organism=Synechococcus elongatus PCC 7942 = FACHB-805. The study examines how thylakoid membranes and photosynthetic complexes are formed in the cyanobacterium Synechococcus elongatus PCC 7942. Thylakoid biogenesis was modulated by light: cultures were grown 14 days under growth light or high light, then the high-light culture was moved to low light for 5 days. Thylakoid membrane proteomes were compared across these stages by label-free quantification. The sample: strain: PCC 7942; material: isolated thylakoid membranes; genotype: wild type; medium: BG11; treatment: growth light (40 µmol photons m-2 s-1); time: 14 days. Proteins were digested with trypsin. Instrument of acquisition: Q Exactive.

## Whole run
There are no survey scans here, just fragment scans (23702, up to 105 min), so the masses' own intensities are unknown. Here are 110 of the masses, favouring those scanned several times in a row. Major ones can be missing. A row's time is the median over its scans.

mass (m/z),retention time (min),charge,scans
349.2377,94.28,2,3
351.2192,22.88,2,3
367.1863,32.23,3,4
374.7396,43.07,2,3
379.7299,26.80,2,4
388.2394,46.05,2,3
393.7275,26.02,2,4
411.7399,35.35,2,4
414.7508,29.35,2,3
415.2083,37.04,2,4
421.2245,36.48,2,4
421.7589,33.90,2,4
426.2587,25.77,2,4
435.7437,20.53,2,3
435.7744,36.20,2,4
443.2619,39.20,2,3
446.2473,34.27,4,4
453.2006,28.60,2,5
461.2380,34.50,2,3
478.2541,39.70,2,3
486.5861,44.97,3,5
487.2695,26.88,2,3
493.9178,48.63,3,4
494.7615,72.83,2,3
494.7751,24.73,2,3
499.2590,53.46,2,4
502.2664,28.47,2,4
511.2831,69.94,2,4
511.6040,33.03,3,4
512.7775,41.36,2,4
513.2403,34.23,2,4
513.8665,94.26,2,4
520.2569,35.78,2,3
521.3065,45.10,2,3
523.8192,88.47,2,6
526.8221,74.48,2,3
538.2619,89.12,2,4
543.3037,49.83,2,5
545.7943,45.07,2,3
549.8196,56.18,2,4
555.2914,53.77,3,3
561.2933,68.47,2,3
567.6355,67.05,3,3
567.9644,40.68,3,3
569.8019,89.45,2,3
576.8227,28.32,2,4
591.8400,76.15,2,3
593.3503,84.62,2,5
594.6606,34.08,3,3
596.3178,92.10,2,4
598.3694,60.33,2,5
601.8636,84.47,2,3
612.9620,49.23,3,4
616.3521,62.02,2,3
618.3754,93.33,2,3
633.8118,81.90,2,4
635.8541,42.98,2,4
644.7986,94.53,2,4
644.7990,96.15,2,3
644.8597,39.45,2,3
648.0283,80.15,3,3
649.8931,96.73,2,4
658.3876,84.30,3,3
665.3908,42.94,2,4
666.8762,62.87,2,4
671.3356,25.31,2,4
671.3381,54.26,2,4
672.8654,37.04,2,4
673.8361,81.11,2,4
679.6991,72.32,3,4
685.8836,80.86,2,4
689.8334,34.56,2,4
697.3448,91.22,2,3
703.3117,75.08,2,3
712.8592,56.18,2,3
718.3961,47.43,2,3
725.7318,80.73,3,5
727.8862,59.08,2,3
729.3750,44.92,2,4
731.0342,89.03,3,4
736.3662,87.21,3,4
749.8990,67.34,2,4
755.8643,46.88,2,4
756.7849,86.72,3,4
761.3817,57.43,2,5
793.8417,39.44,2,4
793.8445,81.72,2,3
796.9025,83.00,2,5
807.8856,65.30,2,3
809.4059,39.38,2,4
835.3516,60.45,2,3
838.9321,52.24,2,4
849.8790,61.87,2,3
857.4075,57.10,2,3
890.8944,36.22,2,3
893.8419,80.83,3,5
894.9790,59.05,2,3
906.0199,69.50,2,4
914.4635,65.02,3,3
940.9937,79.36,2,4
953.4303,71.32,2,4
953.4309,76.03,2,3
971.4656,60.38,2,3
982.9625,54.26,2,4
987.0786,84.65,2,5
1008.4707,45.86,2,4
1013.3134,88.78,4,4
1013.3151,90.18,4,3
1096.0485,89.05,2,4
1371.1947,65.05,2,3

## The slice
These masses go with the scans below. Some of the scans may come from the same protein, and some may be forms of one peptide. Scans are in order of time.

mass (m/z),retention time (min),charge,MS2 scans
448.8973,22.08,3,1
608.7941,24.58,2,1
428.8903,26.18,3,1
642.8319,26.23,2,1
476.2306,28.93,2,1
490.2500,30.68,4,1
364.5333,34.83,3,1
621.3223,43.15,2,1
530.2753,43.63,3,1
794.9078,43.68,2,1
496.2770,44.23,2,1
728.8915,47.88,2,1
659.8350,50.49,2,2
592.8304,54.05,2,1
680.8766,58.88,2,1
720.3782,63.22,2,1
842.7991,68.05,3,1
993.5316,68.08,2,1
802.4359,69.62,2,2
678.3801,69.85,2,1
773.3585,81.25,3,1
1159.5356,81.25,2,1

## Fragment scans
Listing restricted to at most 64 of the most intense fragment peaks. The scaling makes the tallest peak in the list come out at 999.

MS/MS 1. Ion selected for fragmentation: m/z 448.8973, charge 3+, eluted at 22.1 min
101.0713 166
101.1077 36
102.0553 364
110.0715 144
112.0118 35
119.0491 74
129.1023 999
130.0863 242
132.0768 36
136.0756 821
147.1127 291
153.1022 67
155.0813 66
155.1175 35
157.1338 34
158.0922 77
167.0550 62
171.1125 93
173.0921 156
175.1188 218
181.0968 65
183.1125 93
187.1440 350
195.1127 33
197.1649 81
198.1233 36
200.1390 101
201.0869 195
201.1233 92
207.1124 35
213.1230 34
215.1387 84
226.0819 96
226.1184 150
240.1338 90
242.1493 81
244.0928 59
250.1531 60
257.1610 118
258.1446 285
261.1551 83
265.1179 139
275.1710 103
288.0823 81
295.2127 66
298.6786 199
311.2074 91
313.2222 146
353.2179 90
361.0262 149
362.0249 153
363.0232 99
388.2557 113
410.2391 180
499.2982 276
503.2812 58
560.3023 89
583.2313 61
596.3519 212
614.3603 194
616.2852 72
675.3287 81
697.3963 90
Annotated peaks:
y1-18	129.1023
immonium E	102.0553
y1	147.1127
y2-17	258.1446
y1-17	130.0863
b4-17	410.2391
immonium Q	101.0713
b3	313.2222
y2-18	257.1610
y3	388.2557
y2	275.1710
b2	200.1390
b2-17	183.1125
y5	560.3023
y6	675.3287
int DGD	288.0823
b3-18	295.2127
y4	503.2812
a1	101.1077
Interpretation: KALNENDGDLQK
Estimated confidence: 99%

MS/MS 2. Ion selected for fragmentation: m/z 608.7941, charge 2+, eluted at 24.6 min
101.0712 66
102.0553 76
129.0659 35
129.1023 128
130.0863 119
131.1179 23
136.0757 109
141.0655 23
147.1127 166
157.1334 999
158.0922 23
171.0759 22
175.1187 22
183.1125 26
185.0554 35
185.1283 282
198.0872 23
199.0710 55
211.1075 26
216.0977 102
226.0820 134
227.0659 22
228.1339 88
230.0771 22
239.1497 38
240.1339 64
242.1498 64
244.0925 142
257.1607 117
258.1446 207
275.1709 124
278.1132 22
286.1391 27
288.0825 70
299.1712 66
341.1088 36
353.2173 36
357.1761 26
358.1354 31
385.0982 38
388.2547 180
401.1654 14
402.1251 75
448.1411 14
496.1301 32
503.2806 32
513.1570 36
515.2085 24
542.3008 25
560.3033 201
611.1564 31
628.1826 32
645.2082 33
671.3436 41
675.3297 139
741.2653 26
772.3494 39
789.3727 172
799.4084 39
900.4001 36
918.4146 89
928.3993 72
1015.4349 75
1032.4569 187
Compared with scan 1, the neutral mass is about 128.10 Da lighter. The peaks in common include scan 1's y1, y2, y3, y4, y5 and y6. Moved by the same mass: that scan's b3 to 185.1283 (b2 here).
Annotated peaks:
a2	157.1334
b2	185.1283
y2-17	258.1446
y5	560.3033
y9	1032.4569
y3	388.2547
y7	789.3727
y1	147.1127
int NE	244.0925
y6	675.3297
int NE-18	226.0820
y1-18	129.1023
y2	275.1709
y1-17	130.0863
y2-18	257.1607
int NE-28	216.0977
y8	918.4146
int LN	228.1339
immonium E	102.0553
int NDGD	402.1251
y9-17	1015.4349
int DGD	288.0825
b3	299.1712
immonium Q	101.0712
int LQ	242.1498
y7-17	772.3494
y8-18	900.4001
y4	503.2806
int NEN	358.1354
int GDL	286.1391
int LNE	357.1761
int ND	230.0771
int DGDL	401.1654
Interpretation: ALNENDGDLQK
Estimated confidence: 99%

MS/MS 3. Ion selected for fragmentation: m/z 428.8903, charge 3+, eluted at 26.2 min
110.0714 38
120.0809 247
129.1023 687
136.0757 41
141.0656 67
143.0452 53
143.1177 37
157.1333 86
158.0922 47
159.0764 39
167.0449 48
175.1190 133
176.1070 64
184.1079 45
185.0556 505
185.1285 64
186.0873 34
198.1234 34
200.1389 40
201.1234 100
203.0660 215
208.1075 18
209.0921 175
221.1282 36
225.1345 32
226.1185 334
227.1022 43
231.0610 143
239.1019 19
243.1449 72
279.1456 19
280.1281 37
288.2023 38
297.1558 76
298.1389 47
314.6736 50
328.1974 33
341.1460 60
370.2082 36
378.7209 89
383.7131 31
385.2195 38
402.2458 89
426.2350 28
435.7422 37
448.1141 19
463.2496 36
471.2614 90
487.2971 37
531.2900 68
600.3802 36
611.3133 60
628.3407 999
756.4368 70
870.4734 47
Annotated peaks:
y5	628.3407
a2	203.0660
b2	231.0610
y1	175.1190
y8(2+)	471.2614
y3	402.2458
y6(2+)	378.7209
y6	756.4368
y4	531.2900
y5-17	611.3133
int PEN	341.1460
y5(2+)	314.6736
y1-17	158.0922
y7	870.4734
y2	288.2023
y3-17	385.2195
y7(2+)	435.7422
y6-17(2+)	370.2082
Interpretation: DDLANKPENIR
Estimated confidence: 99%

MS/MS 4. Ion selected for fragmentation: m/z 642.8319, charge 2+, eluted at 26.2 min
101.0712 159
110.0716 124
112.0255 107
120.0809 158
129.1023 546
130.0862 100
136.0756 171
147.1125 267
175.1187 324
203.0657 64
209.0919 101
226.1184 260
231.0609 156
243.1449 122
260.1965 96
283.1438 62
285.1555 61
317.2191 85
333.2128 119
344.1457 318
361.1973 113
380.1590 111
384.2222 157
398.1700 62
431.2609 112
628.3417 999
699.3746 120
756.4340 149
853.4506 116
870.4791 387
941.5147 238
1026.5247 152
The same neutral mass as scan 3, in a different charge state and at about the same time. Shared peaks include scan 3's b2, y1, y5, y6 and y7.
Annotated peaks:
y5	628.3417
y7	870.4791
y1	175.1187
b3	344.1457
y8	941.5147
b2	231.0609
y6	756.4340
int NK	243.1449
y7-17	853.4506
a2	203.0657
Interpretation: DDLANKPENIR
Estimated confidence: 99%

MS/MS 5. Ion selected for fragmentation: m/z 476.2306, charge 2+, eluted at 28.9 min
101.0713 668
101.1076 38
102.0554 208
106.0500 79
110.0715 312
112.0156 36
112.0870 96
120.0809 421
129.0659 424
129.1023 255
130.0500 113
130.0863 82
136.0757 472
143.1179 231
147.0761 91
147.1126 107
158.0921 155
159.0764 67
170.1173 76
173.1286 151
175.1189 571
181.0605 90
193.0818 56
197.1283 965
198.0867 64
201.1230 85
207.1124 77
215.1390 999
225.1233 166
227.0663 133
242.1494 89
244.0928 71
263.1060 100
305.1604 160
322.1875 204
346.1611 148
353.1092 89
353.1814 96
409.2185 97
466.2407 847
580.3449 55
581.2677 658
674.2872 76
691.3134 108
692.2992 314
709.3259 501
Annotated peaks:
a2	215.1390
y4	466.2407
immonium Q	101.0713
y5	581.2677
y1	175.1189
y6	709.3259
immonium F	120.0809
y6-17	692.2992
a1	102.0554
y2	322.1875
b2-18	225.1233
y2-17	305.1604
y1-17	158.0921
y6-18(2+)	346.1611
y6-18	691.3134
y3	409.2185
immonium R-17	112.0870
b3-18	353.1814
int IQ	242.1494
int QD	244.0928
Interpretation: EIQDGSFR
Estimated confidence: 99%

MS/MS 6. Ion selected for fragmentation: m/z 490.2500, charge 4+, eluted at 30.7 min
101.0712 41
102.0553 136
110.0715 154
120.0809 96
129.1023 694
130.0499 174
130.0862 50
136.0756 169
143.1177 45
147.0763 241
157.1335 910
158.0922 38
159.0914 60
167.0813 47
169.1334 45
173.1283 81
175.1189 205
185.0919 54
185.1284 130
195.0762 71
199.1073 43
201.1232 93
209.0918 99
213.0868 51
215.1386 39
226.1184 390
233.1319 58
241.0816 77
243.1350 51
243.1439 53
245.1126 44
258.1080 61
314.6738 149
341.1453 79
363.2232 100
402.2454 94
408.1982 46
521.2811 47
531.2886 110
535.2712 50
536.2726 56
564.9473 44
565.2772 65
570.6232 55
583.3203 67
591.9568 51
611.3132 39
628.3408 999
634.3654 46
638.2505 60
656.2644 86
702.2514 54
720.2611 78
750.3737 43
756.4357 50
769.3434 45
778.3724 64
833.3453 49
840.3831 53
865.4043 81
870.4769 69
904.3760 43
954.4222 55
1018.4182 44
Relative to scan 4, the neutral mass is about 673.32 Da heavier. Recurring here: scan 4's y1, y5, y6 and y7. Shifted by that mass: that scan's b2 to 904.3760 (b8 here).
Annotated peaks:
y5	628.3408
a2	157.1335
y1	175.1189
y5(2+)	314.6738
immonium E	102.0553
b2	185.1284
y4	531.2886
y3	402.2454
int PEN	341.1453
y7	870.4769
b8-64	840.3831
y15(3+)	591.9568
y6	756.4357
b8	904.3760
y5-17	611.3132
y1-17	158.0922
Interpretation: AIEM(+15.99)GRDDLANKPENIR
Estimated confidence: 99%

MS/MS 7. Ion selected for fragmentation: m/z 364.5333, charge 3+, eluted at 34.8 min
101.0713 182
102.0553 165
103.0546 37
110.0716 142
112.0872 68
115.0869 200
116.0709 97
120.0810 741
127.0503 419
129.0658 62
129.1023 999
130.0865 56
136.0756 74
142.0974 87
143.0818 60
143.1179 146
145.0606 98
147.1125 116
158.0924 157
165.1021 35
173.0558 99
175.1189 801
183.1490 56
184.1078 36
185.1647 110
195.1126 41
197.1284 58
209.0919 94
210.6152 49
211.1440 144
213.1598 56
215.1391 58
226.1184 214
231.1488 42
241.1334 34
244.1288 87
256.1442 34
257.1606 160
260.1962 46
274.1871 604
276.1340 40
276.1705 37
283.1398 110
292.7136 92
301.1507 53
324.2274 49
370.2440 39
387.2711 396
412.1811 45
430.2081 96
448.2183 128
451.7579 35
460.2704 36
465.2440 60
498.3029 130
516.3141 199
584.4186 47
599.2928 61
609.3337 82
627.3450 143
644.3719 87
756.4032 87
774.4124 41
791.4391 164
Annotated peaks:
y1	175.1189
immonium F	120.0810
y2	274.1871
y3	387.2711
y4	516.3141
immonium Q	101.0713
immonium E	102.0553
y6	791.4391
y2-17	257.1606
y1-17	158.0924
y5-17	627.3450
y4-18	498.3029
b4	448.2183
int LV-28	185.1647
b3-18	283.1398
b2	173.0558
a2	145.0606
b4-18	430.2081
y5	644.3719
int DK	244.1288
immonium R-17	112.0872
int LV	213.1598
b3	301.1507
y6-17	774.4124
int FQ	276.1340
y3-17	370.2440
int KF	276.1705
y7(2+)	460.2704
y7-17(2+)	451.7579
Interpretation: GDKFQELVR
Estimated confidence: 99%

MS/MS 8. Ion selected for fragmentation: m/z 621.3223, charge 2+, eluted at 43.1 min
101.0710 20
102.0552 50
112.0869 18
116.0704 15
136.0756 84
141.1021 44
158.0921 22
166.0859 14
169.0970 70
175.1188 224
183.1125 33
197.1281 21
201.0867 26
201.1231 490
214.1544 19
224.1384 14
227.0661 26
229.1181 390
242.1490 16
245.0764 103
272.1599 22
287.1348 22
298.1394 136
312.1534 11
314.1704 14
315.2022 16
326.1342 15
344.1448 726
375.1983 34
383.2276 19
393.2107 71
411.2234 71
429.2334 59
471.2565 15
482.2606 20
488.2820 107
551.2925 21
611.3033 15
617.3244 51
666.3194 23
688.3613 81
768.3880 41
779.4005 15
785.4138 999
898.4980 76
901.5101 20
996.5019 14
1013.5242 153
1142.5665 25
Annotated peaks:
y7	785.4138
b3	344.1448
a2	201.1231
b2	229.1181
y1	175.1188
y9	1013.5242
int PAE	298.1394
y4	488.2820
int ED	245.0764
y6	688.3613
y8	898.4980
y7(2+)	393.2107
int IPAE	411.2234
int PA	169.0970
y5	617.3244
immonium E	102.0552
int PA-28	141.1021
y7-17	768.3880
y3	375.1983
int ED-18	227.0661
int AE	201.0867
y10	1142.5665
y2-17	287.1348
y1-17	158.0921
int PAEIA	482.2606
immonium R-17	112.0869
b3-18	326.1342
int PAEIAE	611.3033
y4-17	471.2565
int AEI	314.1704
y9-17	996.5019
Interpretation: VEDIPAEIAER
Estimated confidence: 99%

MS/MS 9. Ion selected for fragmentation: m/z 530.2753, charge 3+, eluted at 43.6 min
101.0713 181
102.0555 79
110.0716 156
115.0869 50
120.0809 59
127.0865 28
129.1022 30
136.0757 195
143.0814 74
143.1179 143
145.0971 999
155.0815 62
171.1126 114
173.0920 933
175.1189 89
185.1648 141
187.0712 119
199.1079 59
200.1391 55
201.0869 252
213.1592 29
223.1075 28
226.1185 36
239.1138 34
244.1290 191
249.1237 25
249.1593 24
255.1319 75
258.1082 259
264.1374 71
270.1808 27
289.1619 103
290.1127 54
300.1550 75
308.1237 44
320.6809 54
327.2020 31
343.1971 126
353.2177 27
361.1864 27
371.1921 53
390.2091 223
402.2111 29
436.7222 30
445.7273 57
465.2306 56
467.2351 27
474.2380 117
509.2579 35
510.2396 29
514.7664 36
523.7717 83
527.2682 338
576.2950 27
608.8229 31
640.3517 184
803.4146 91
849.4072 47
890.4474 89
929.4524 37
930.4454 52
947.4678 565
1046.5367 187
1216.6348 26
Annotated peaks:
a2	145.0971
b2	173.0920
y9	947.4678
y5	527.2682
int AEG	258.1082
int AE	201.0869
y4	390.2091
immonium Y	136.0757
b3	244.1290
y10	1046.5367
y6	640.3517
immonium H	110.0716
int GL-28	143.1179
int LV-28	185.1648
int EG	187.0712
y9(2+)	474.2380
int GL	171.1126
y3	289.1619
y7	803.4146
y1	175.1189
y8	890.4474
y10(2+)	523.7717
immonium E	102.0555
y5-18(2+)	255.1319
int EGL	300.1550
int AA	143.0814
y5(2+)	264.1374
b2-18	155.0815
y8(2+)	445.7273
y9-18(2+)	465.2306
y6(2+)	320.6809
int GSY-18	290.1127
int AEGL	371.1921
y9-17	930.4454
int AA-28	115.0869
int GSY	308.1237
y9-18	929.4524
y10-18(2+)	514.7664
b3-18	226.1185
y5-18	509.2579
int HT	239.1138
y12(2+)	608.8229
int GLVG	327.2020
y8-18(2+)	436.7222
y7(2+)	402.2111
y5-17	510.2396
int LV	213.1592
int GLV	270.1808
y12	1216.6348
Interpretation: TAAEGLVGSYIHTGGR
Estimated confidence: 99%

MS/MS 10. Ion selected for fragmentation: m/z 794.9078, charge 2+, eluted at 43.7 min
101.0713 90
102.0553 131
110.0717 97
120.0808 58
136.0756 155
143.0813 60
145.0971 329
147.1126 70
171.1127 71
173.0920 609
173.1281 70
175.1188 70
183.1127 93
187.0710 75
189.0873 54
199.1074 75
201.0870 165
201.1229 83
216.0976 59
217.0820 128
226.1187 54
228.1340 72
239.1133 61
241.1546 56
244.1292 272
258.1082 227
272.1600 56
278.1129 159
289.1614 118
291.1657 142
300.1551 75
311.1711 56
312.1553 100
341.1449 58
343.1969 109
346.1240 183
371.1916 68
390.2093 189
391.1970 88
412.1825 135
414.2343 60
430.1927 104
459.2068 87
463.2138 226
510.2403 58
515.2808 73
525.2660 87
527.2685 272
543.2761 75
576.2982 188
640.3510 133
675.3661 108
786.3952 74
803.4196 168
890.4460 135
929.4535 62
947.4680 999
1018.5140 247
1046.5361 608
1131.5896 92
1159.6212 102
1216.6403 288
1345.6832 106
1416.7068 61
Same neutral mass as scan 9, at another charge and at about the same time. Shared peaks include that scan's y4, y5, y6, y7, y8, y9, y10 and y12.
Annotated peaks:
y9	947.4680
b2	173.0920
y10	1046.5361
a2	145.0971
y12	1216.6403
b3	244.1292
y5	527.2685
int AEG	258.1082
y4	390.2093
y7	803.4196
int AE	201.0870
immonium Y	136.0756
b5-18	412.1825
y8	890.4460
y6	640.3510
immonium E	102.0553
y3	289.1614
y13	1345.6832
b5	430.1927
y11	1159.6212
immonium H	110.0717
b6-18	525.2660
int EG	187.0710
int EGL	300.1551
b6	543.2761
b9	786.3952
a6	515.2808
int GL	171.1127
y1	175.1188
int AEGL	371.1916
y9-18	929.4535
int HT	239.1133
int AA	143.0813
int TGG	216.0976
y5-17	510.2403
b3-18	226.1187
Interpretation: TAAEGLVGSYIHTGGR
Estimated confidence: 99%

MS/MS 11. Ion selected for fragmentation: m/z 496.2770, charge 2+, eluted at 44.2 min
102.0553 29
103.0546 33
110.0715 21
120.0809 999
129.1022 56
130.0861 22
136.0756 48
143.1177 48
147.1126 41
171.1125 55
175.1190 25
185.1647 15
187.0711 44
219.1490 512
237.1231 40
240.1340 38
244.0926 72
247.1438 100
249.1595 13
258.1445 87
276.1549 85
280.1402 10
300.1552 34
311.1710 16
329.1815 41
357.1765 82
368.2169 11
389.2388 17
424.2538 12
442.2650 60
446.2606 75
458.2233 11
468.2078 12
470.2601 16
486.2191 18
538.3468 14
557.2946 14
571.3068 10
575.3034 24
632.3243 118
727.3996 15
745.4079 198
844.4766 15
Annotated peaks:
immonium F	120.0809
a2	219.1490
y7	745.4079
y6	632.3243
b2	247.1438
y2-18	258.1445
y2	276.1549
int LGEG	357.1765
y4	446.2606
int GEG	244.0926
y1-18	129.1022
int LG	171.1125
int LG-28	143.1177
int GE	187.0711
y1	147.1126
int LGE	300.1552
immonium E	102.0553
y5	575.3034
y1-17	130.0861
y3	389.2388
y7-18	727.3996
y8	844.4766
y5-18	557.2946
Interpretation: FVLGEGIEK
Estimated confidence: 99%

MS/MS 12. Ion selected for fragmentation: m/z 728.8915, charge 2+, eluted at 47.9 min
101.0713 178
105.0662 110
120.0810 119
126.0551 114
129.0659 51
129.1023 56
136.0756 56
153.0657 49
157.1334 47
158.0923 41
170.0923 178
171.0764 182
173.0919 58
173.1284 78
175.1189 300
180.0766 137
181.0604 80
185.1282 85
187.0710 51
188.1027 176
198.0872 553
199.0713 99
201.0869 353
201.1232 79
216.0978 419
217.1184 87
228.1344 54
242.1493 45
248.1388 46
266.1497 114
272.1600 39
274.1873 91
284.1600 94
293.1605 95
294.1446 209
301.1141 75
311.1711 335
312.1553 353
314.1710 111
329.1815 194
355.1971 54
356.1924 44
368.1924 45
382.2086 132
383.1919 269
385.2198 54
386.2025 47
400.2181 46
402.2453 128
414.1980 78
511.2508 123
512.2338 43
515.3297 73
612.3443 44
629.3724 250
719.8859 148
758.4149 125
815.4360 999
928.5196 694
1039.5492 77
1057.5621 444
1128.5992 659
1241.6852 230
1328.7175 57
Annotated peaks:
y7	815.4360
y8	928.5196
y10	1128.5992
b2-18	198.0872
y9	1057.5621
b2	216.0978
int AE	201.0869
b3-17	312.1553
b3-18	311.1711
y1	175.1189
b4-17	383.1919
y5	629.3724
y11	1241.6852
b3	329.1815
a1	101.0713
a2	188.1027
precursor-18(2+)	719.8859
b4-18	382.2086
y3	402.2453
y6	758.4149
b5-18	511.2508
int IAE	314.1710
b2-17	199.0713
y2	274.1873
int IA	185.1282
int SI	201.1232
int SI-28	173.1284
int LGEN	414.1980
y9-18	1039.5492
int GEN	301.1141
y4	515.3297
int AE-28	173.0919
y12	1328.7175
y3-17	385.2198
int NI	228.1344
int GE	187.0710
int IA-28	157.1334
b4	400.2181
int IQ	242.1493
int NIQ	356.1924
y5-17	612.3443
b5-17	512.2338
y1-17	158.0923
int SIA	272.1600
Interpretation: QSIAELGENIQVR
Estimated confidence: 99%

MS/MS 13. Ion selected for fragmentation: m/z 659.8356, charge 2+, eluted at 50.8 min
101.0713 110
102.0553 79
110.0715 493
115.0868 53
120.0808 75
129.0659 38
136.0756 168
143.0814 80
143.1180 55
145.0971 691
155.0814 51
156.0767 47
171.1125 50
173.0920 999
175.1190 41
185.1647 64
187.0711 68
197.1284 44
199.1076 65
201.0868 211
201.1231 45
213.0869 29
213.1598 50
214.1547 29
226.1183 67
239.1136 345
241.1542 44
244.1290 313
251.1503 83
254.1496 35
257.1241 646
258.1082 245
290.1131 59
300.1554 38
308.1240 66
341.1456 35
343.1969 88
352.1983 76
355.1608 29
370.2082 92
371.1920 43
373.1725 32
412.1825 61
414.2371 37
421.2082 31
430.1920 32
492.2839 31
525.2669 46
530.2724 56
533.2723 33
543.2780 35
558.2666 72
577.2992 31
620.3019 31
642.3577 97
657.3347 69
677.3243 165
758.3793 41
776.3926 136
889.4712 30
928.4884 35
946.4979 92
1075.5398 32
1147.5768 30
Relative to scan 10, the neutral mass is about 270.14 Da lighter. Recurring here: that scan's b2, b3, b5 and b6. Shifted by that mass: scan 10's y5 to 257.1241 (y2 here), y6 to 370.2082 (y3 here), y7 to 533.2723 (y4 here), y8 to 620.3019 (y5 here), y9 to 677.3243 (y6 here).
Annotated peaks:
b2	173.0920
a2	145.0971
y2	257.1241
immonium H	110.0715
y2-18	239.1136
b3	244.1290
int AEG	258.1082
int AE	201.0868
immonium Y	136.0756
y6	677.3243
y7	776.3926
y3	370.2082
y9	946.4979
int IH	251.1503
int AA	143.0814
y1-18	102.0553
y3-18	352.1983
int EG	187.0711
b3-18	226.1183
int GSY	308.1240
int LV-28	185.1647
b5-18	412.1825
int GSY-18	290.1131
int GL-28	143.1180
int AA-28	115.0868
b2-18	155.0814
int LV	213.1598
int GL	171.1125
b6-18	525.2669
int AEGL	371.1920
y7-18	758.3793
int EGL	300.1554
y9-18	928.4884
b6	543.2780
y4	533.2723
b5	430.1920
y10	1075.5398
b4	373.1725
y5	620.3019
int GSYI	421.2082
y8	889.4712
b4-18	355.1608
Interpretation: TAAEGLVGSYIHT
Estimated confidence: 99%

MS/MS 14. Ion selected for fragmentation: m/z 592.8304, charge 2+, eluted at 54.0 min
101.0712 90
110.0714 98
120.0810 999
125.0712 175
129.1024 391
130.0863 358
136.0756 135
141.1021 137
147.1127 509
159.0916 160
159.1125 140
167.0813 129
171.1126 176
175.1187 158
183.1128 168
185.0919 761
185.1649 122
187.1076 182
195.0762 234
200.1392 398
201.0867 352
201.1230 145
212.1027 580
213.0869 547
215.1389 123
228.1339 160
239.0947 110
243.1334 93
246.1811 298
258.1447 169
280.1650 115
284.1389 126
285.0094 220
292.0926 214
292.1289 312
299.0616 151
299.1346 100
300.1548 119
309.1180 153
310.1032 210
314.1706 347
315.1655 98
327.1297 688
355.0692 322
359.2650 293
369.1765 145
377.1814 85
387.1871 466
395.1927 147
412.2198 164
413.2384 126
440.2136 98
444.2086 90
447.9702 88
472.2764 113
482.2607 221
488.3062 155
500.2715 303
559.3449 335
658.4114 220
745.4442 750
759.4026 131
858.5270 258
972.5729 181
Annotated peaks:
a2	185.0919
y7	745.4442
b3	327.1297
b2	213.0869
y1	147.1127
int SVAE	387.1871
y1-18	129.1024
y1-17	130.0863
int AEL	314.1706
y5	559.3449
y2	246.1811
y3	359.2650
y8	858.5270
b2-18	195.0762
y6	658.4114
b3-17	310.1032
y9	972.5729
int SVA	258.1447
a4	412.2198
y4	488.3062
b3-18	309.1180
int VAEL	413.2384
int VAE	300.1548
a3	299.1346
b4	440.2136
int NIS	315.1655
Interpretation: DPNISVAELVK
Estimated confidence: 99%

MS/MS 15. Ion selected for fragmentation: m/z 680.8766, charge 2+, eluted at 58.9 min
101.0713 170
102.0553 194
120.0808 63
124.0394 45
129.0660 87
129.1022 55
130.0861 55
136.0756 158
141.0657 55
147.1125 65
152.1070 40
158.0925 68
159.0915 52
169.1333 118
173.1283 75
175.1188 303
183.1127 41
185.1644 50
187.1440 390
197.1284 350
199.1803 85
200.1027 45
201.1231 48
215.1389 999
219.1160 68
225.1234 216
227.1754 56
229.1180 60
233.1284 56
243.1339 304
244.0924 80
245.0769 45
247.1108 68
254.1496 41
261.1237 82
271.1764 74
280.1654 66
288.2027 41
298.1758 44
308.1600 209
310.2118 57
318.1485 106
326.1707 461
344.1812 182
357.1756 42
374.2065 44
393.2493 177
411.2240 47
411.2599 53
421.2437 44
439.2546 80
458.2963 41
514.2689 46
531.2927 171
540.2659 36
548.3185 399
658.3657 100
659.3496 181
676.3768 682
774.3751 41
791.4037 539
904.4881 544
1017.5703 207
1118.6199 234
Annotated peaks:
a2	215.1389
y5	676.3768
y7	904.4881
y6	791.4037
b3-18	326.1707
y4	548.3185
b2	243.1339
y1	175.1188
y9	1118.6199
b2-18	225.1234
y8	1017.5703
a1	102.0553
b3	344.1812
y5-17	659.3496
y4-17	531.2927
immonium Q	101.0713
immonium Y	136.0756
int LL-28	199.1803
int PY	261.1237
b4-18	439.2546
int DQ	244.0924
y2-17	271.1764
y1-17	158.0925
int LD	229.1180
int LL	227.1754
int PY-28	233.1284
int LD-28	201.1231
int PYI	374.2065
int LDQ	357.1756
y6-17	774.3751
y2	288.2027
Interpretation: ELTLLDQPYIR
Estimated confidence: 99%

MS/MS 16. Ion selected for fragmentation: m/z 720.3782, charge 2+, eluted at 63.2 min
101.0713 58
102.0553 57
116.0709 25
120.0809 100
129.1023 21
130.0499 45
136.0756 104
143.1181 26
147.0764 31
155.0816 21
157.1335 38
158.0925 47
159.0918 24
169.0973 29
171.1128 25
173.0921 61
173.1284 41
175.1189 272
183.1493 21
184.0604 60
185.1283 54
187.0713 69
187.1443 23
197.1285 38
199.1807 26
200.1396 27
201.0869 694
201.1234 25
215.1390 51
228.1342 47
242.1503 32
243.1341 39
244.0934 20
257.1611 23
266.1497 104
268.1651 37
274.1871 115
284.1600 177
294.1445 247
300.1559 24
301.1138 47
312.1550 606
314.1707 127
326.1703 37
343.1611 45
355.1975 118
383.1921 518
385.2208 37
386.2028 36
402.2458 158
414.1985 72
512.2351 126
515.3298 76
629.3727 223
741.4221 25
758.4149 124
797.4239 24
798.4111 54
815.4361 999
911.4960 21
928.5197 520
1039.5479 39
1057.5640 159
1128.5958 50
Compared with scan 12, the neutral mass is about 17.03 Da lighter. Recurring here: scan 12's y3, y4, y5, y6, y7, y8, y9 and y10. Shifted by that mass: scan 12's b3 to 312.1550, b4 to 383.1921.
Annotated peaks:
y7	815.4361
int AE	201.0869
b3	312.1550
y8	928.5197
b4	383.1921
y1	175.1189
b3-18	294.1445
y5	629.3727
a3	284.1600
y9	1057.5640
y3	402.2458
int IAE	314.1707
b5	512.2351
y6	758.4149
a4	355.1975
y2	274.1871
y4	515.3298
int LGEN	414.1985
int GE	187.0713
int AE-28	173.0921
immonium Q	101.0713
immonium E	102.0553
y7-17	798.4111
int IA	185.1283
int EL-28	215.1390
y10	1128.5958
int NI	228.1342
y1-17	158.0925
int GEN	301.1138
int SI-28	173.1284
int EL	243.1341
y9-18	1039.5479
int IA-28	157.1335
y3-17	385.2208
int IQ	242.1503
int NI-28	200.1396
int LG-28	143.1181
int SI	201.1234
int LG	171.1128
int ELG	300.1559
y7-18	797.4239
y2-17	257.1611
y8-17	911.4960
int EN	244.0934
Interpretation: (-17.03)-QSIAELGENIQVR
Estimated confidence: 99%

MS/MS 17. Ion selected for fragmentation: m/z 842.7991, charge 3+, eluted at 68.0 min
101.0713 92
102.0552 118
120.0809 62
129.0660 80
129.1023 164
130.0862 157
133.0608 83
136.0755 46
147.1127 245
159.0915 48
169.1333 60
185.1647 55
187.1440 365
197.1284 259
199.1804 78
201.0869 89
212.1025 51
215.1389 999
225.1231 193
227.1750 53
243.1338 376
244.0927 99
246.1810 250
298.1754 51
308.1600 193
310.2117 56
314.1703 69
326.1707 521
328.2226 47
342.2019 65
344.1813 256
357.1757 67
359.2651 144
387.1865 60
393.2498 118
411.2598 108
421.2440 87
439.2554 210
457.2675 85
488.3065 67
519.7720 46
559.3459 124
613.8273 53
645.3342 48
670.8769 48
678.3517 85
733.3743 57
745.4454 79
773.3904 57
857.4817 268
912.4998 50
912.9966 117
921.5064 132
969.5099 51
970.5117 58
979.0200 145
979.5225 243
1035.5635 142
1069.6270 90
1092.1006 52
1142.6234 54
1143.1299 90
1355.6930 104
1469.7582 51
Relative to scan 14, this peptide measures about 1341.73 Da heavier. Shared peaks include scan 14's y1, y2, y3, y4, y5 and y7.
Annotated peaks:
a2	215.1389
b3-18	326.1707
b2	243.1338
y15(2+)	857.4817
b3	344.1813
y2	246.1810
y1	147.1127
y17(2+)+i	979.5225
b4-18	439.2554
b2-18	225.1231
y1-18	129.1023
y1-17	130.0862
y17(2+)	979.0200
y3	359.2651
y18(2+)	1035.5635
y16(2+)	921.5064
y5	559.3459
a1	102.0552
y16-17(2+)	912.9966
int DQ	244.0927
immonium Q	101.0713
y10	1069.6270
y20(2+)+i	1143.1299
int AE	201.0869
b4	457.2675
y7	745.4454
int LL-28	199.1804
int AEL	314.1703
y4	488.3065
int LDQ	357.1757
int LLD	342.2019
int SVAE	387.1865
y17-17(2+)	970.5117
int LTL-18	310.2117
y20(2+)	1142.6234
int LL	227.1750
y19(2+)	1092.1006
int PN	212.1025
y16-18(2+)	912.4998
int PYIRD	645.3342
y12(2+)	670.8769
int LTL	328.2226
immonium Y	136.0755
Interpretation: ELTLLDQPYIRDPNISVAELVK
Estimated confidence: 99%

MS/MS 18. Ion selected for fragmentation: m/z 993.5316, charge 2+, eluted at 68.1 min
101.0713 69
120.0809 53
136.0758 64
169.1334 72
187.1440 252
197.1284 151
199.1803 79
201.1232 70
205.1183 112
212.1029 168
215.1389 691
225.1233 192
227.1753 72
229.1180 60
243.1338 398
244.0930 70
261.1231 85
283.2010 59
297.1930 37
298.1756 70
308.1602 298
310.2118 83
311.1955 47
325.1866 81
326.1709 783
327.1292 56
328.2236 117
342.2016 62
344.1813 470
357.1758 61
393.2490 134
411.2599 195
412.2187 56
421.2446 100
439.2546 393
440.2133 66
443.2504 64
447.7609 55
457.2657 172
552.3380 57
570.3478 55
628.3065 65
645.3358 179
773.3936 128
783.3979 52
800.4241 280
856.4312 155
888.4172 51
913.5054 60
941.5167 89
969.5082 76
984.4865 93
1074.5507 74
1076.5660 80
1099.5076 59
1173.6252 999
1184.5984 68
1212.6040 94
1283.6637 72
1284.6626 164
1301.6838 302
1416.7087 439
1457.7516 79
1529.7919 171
Against scan 17, the neutral mass is about 540.33 Da lighter. Shared peaks include scan 17's b2, b3 and b4. Moved by the same mass: that scan's y7 to 205.1183 (y2 here).
Annotated peaks:
y10	1173.6252
b3-18	326.1709
a2	215.1389
b3	344.1813
y12	1416.7087
b2	243.1338
b4-18	439.2546
y11	1301.6838
y7	800.4241
b2-18	225.1233
int PYIRD	645.3358
b4	457.2657
y13	1529.7919
int PN	212.1029
y11-17	1284.6626
int LTL	328.2236
y2	205.1183
int PY	261.1231
int LTL-18	310.2118
int PNI	325.1866
y9	1076.5660
b12	1457.7516
int LL-28	199.1803
int LL	227.1753
y11-18	1283.6637
int IS	201.1232
int DQ	244.0930
immonium Q	101.0713
int DPNI	440.2133
int TLLD	443.2504
immonium Y	136.0758
int LLD	342.2016
int LDQ	357.1758
int LD	229.1180
y8	913.5054
b5-18	552.3380
int PNIS	412.2187
int DPN	327.1292
b5	570.3478
y7-17	783.3979
Interpretation: ELTLLDQPYIRDPNISV
Estimated confidence: 99%

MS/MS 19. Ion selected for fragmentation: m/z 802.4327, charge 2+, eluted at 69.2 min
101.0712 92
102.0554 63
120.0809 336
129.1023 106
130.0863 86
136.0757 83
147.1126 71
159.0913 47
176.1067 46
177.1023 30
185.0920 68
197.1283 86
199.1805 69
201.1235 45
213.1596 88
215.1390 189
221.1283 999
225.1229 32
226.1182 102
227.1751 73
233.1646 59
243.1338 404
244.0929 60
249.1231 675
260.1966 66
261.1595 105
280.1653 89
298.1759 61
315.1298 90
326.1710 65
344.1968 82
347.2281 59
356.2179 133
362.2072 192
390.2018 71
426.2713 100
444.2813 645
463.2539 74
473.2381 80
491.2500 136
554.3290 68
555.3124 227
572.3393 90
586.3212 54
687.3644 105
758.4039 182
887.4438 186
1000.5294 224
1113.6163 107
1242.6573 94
Annotated peaks:
a2	221.1283
b2	249.1231
y4	444.2813
int LE	243.1338
immonium F	120.0809
y5-17	555.3124
y9	1000.5294
b3	362.2072
int LE-28	215.1390
y8	887.4438
y7	758.4039
b4	491.2500
int LEL	356.2179
y10	1113.6163
y1-18	129.1023
y6	687.3644
int FL	261.1595
int QP	226.1182
y4-18	426.2713
y11	1242.6573
immonium Q	101.0712
int ADQ	315.1298
y5	572.3393
int PSL-18	280.1653
y1-17	130.0863
b3-18	344.1968
b4-18	473.2381
a4	463.2539
int LL	227.1751
y1	147.1126
int FLE	390.2018
int LL-28	199.1805
int PS	185.0920
y5-18	554.3290
y2	260.1966
immonium E	102.0554
int PSL	298.1759
int DQ	244.0929
y3	347.2281
int FL-28	233.1646
b5-18	586.3212
int SL	201.1235
int LE-18	225.1229
Interpretation: TFLELLEADQPSLK
Estimated confidence: 99%

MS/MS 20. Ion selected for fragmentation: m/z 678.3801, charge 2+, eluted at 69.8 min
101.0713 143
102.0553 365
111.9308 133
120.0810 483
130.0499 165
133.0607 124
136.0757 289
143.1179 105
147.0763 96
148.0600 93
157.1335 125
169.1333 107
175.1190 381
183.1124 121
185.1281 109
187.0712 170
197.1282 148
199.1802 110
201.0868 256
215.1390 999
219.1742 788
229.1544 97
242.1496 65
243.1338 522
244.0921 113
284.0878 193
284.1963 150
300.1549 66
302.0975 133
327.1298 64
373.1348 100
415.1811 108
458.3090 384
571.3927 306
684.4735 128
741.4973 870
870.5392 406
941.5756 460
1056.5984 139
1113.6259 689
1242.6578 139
Annotated peaks:
a2	215.1390
y7	741.4973
y11	1113.6259
b2	243.1338
y9	941.5756
y8	870.5392
y4	458.3090
y1	175.1190
immonium E	102.0553
y5	571.3927
int AE	201.0868
int EGD-18	284.0878
int EG	187.0712
int GLL	284.1963
y10	1056.5984
y12	1242.6578
int EGD	302.0975
y6	684.4735
int GDA	244.0921
b4	415.1811
int EGDA	373.1348
b3	300.1549
Interpretation: LEGDAEGLLGLLR
Estimated confidence: 99%

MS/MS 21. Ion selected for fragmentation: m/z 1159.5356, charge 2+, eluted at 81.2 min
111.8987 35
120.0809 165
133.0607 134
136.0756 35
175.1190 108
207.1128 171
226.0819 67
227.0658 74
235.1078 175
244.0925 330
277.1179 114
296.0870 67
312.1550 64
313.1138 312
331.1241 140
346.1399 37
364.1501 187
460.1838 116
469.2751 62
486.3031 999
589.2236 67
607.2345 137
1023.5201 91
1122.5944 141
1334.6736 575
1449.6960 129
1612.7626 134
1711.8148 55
Annotated peaks:
y4	486.3031
y11	1334.6736
b2	244.0925
b3-18	313.1138
int SFE	364.1501
int SF	235.1078
int SF-28	207.1128
immonium F	120.0809
y9	1122.5944
b3	331.1241
b5	607.2345
y13	1612.7626
y12	1449.6960
b4-18	460.1838
int FE	277.1179
y1	175.1190
y8	1023.5201
b2-17	227.0658
b2-18	226.0819
b5-18	589.2236
int PDV	312.1550
y4-17	469.2751
int SFE-18	346.1399
immonium Y	136.0756
Interpretation: DQSFEVYDPDVFFQDPLTR
Estimated confidence: 99%

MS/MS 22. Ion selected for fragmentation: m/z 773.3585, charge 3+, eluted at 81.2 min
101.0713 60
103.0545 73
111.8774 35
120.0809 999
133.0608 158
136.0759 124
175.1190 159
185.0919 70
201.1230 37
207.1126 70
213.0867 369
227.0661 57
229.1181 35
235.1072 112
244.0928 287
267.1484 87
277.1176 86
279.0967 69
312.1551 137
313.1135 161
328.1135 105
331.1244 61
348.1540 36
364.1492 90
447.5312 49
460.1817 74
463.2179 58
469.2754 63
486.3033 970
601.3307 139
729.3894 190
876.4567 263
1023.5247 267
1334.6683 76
Same neutral mass as scan 21, at another charge and at about the same time. The peaks in common include that scan's b2, b3, y1, y4, y8 and y11.
Annotated peaks:
immonium F	120.0809
y4	486.3033
int DP	213.0867
b2	244.0928
y8	1023.5247
y7	876.4567
y6	729.3894
b3-18	313.1135
y1	175.1190
y5	601.3307
int PDV	312.1551
immonium Y	136.0759
int SF	235.1072
int DPD	328.1135
int SFE	364.1492
int FE	277.1176
y11	1334.6683
b4-18	460.1817
int SF-28	207.1126
int DP-28	185.0919
int YD	279.0967
y4-17	469.2754
b3	331.1244
immonium Q	101.0713
int SFEV	463.2179
b2-17	227.0661
int EV-28	201.1230
int EV	229.1181
Interpretation: DQSFEVYDPDVFFQDPLTR
Estimated confidence: 99%

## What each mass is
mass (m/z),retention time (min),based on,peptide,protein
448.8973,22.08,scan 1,KALNENDGDLQK,tsf
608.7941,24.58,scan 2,ALNENDGDLQK,tsf
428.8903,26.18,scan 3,DDLANKPENIR,tsf
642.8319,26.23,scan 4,DDLANKPENIR,tsf
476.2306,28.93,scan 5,EIQDGSFR,Uncharacterized protein (Q31RJ4)
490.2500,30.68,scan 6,AIEM(+15.99)GRDDLANKPENIR,tsf
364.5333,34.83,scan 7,GDKFQELVR,tsf
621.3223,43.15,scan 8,VEDIPAEIAER,tsf
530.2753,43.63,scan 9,TAAEGLVGSYIHTGGR,tsf
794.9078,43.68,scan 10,TAAEGLVGSYIHTGGR,tsf
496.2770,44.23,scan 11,FVLGEGIEK,tsf
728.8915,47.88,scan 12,QSIAELGENIQVR,tsf
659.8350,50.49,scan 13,TAAEGLVGSYIHT,tsf
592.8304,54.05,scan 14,DPNISVAELVK,tsf
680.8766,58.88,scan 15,ELTLLDQPYIR,tsf
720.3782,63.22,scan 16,(-17.03)-QSIAELGENIQVR,tsf
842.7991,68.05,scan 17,ELTLLDQPYIRDPNISVAELVK,tsf
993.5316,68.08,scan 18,ELTLLDQPYIRDPNISV,tsf
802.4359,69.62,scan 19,TFLELLEADQPSLK,Uncharacterized protein (Q31RJ4)
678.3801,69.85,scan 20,LEGDAEGLLGLLR,Uncharacterized protein (Q31RJ4)
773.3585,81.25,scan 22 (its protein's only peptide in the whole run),DQSFEVYDPDVFFQDPLTR,SnoaL-like domain-containing protein (Q31NT1) (rests on one peptide)
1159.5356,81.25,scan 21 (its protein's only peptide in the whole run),DQSFEVYDPDVFFQDPLTR,SnoaL-like domain-containing protein (Q31NT1) (rests on one peptide)

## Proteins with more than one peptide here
- Scans 1, 2, 3, 4, 6, 7, 8, 9, 10, 11, 12, 13, 14, 15, 16, 17 and 18: 14 peptides of Elongation factor Ts (tsf, Q31K58). These scans cover residues 25-36, 56-71, 88-96, 113-123, 126-142, 156-190 and 195-203 of its 221 residues.
- Scans 5, 19 and 20: 3 peptides of Uncharacterized protein (Synpcc7942_0293, Q31RJ4). These scans cover residues 31-43, 51-58 and 91-104 of its 112 residues.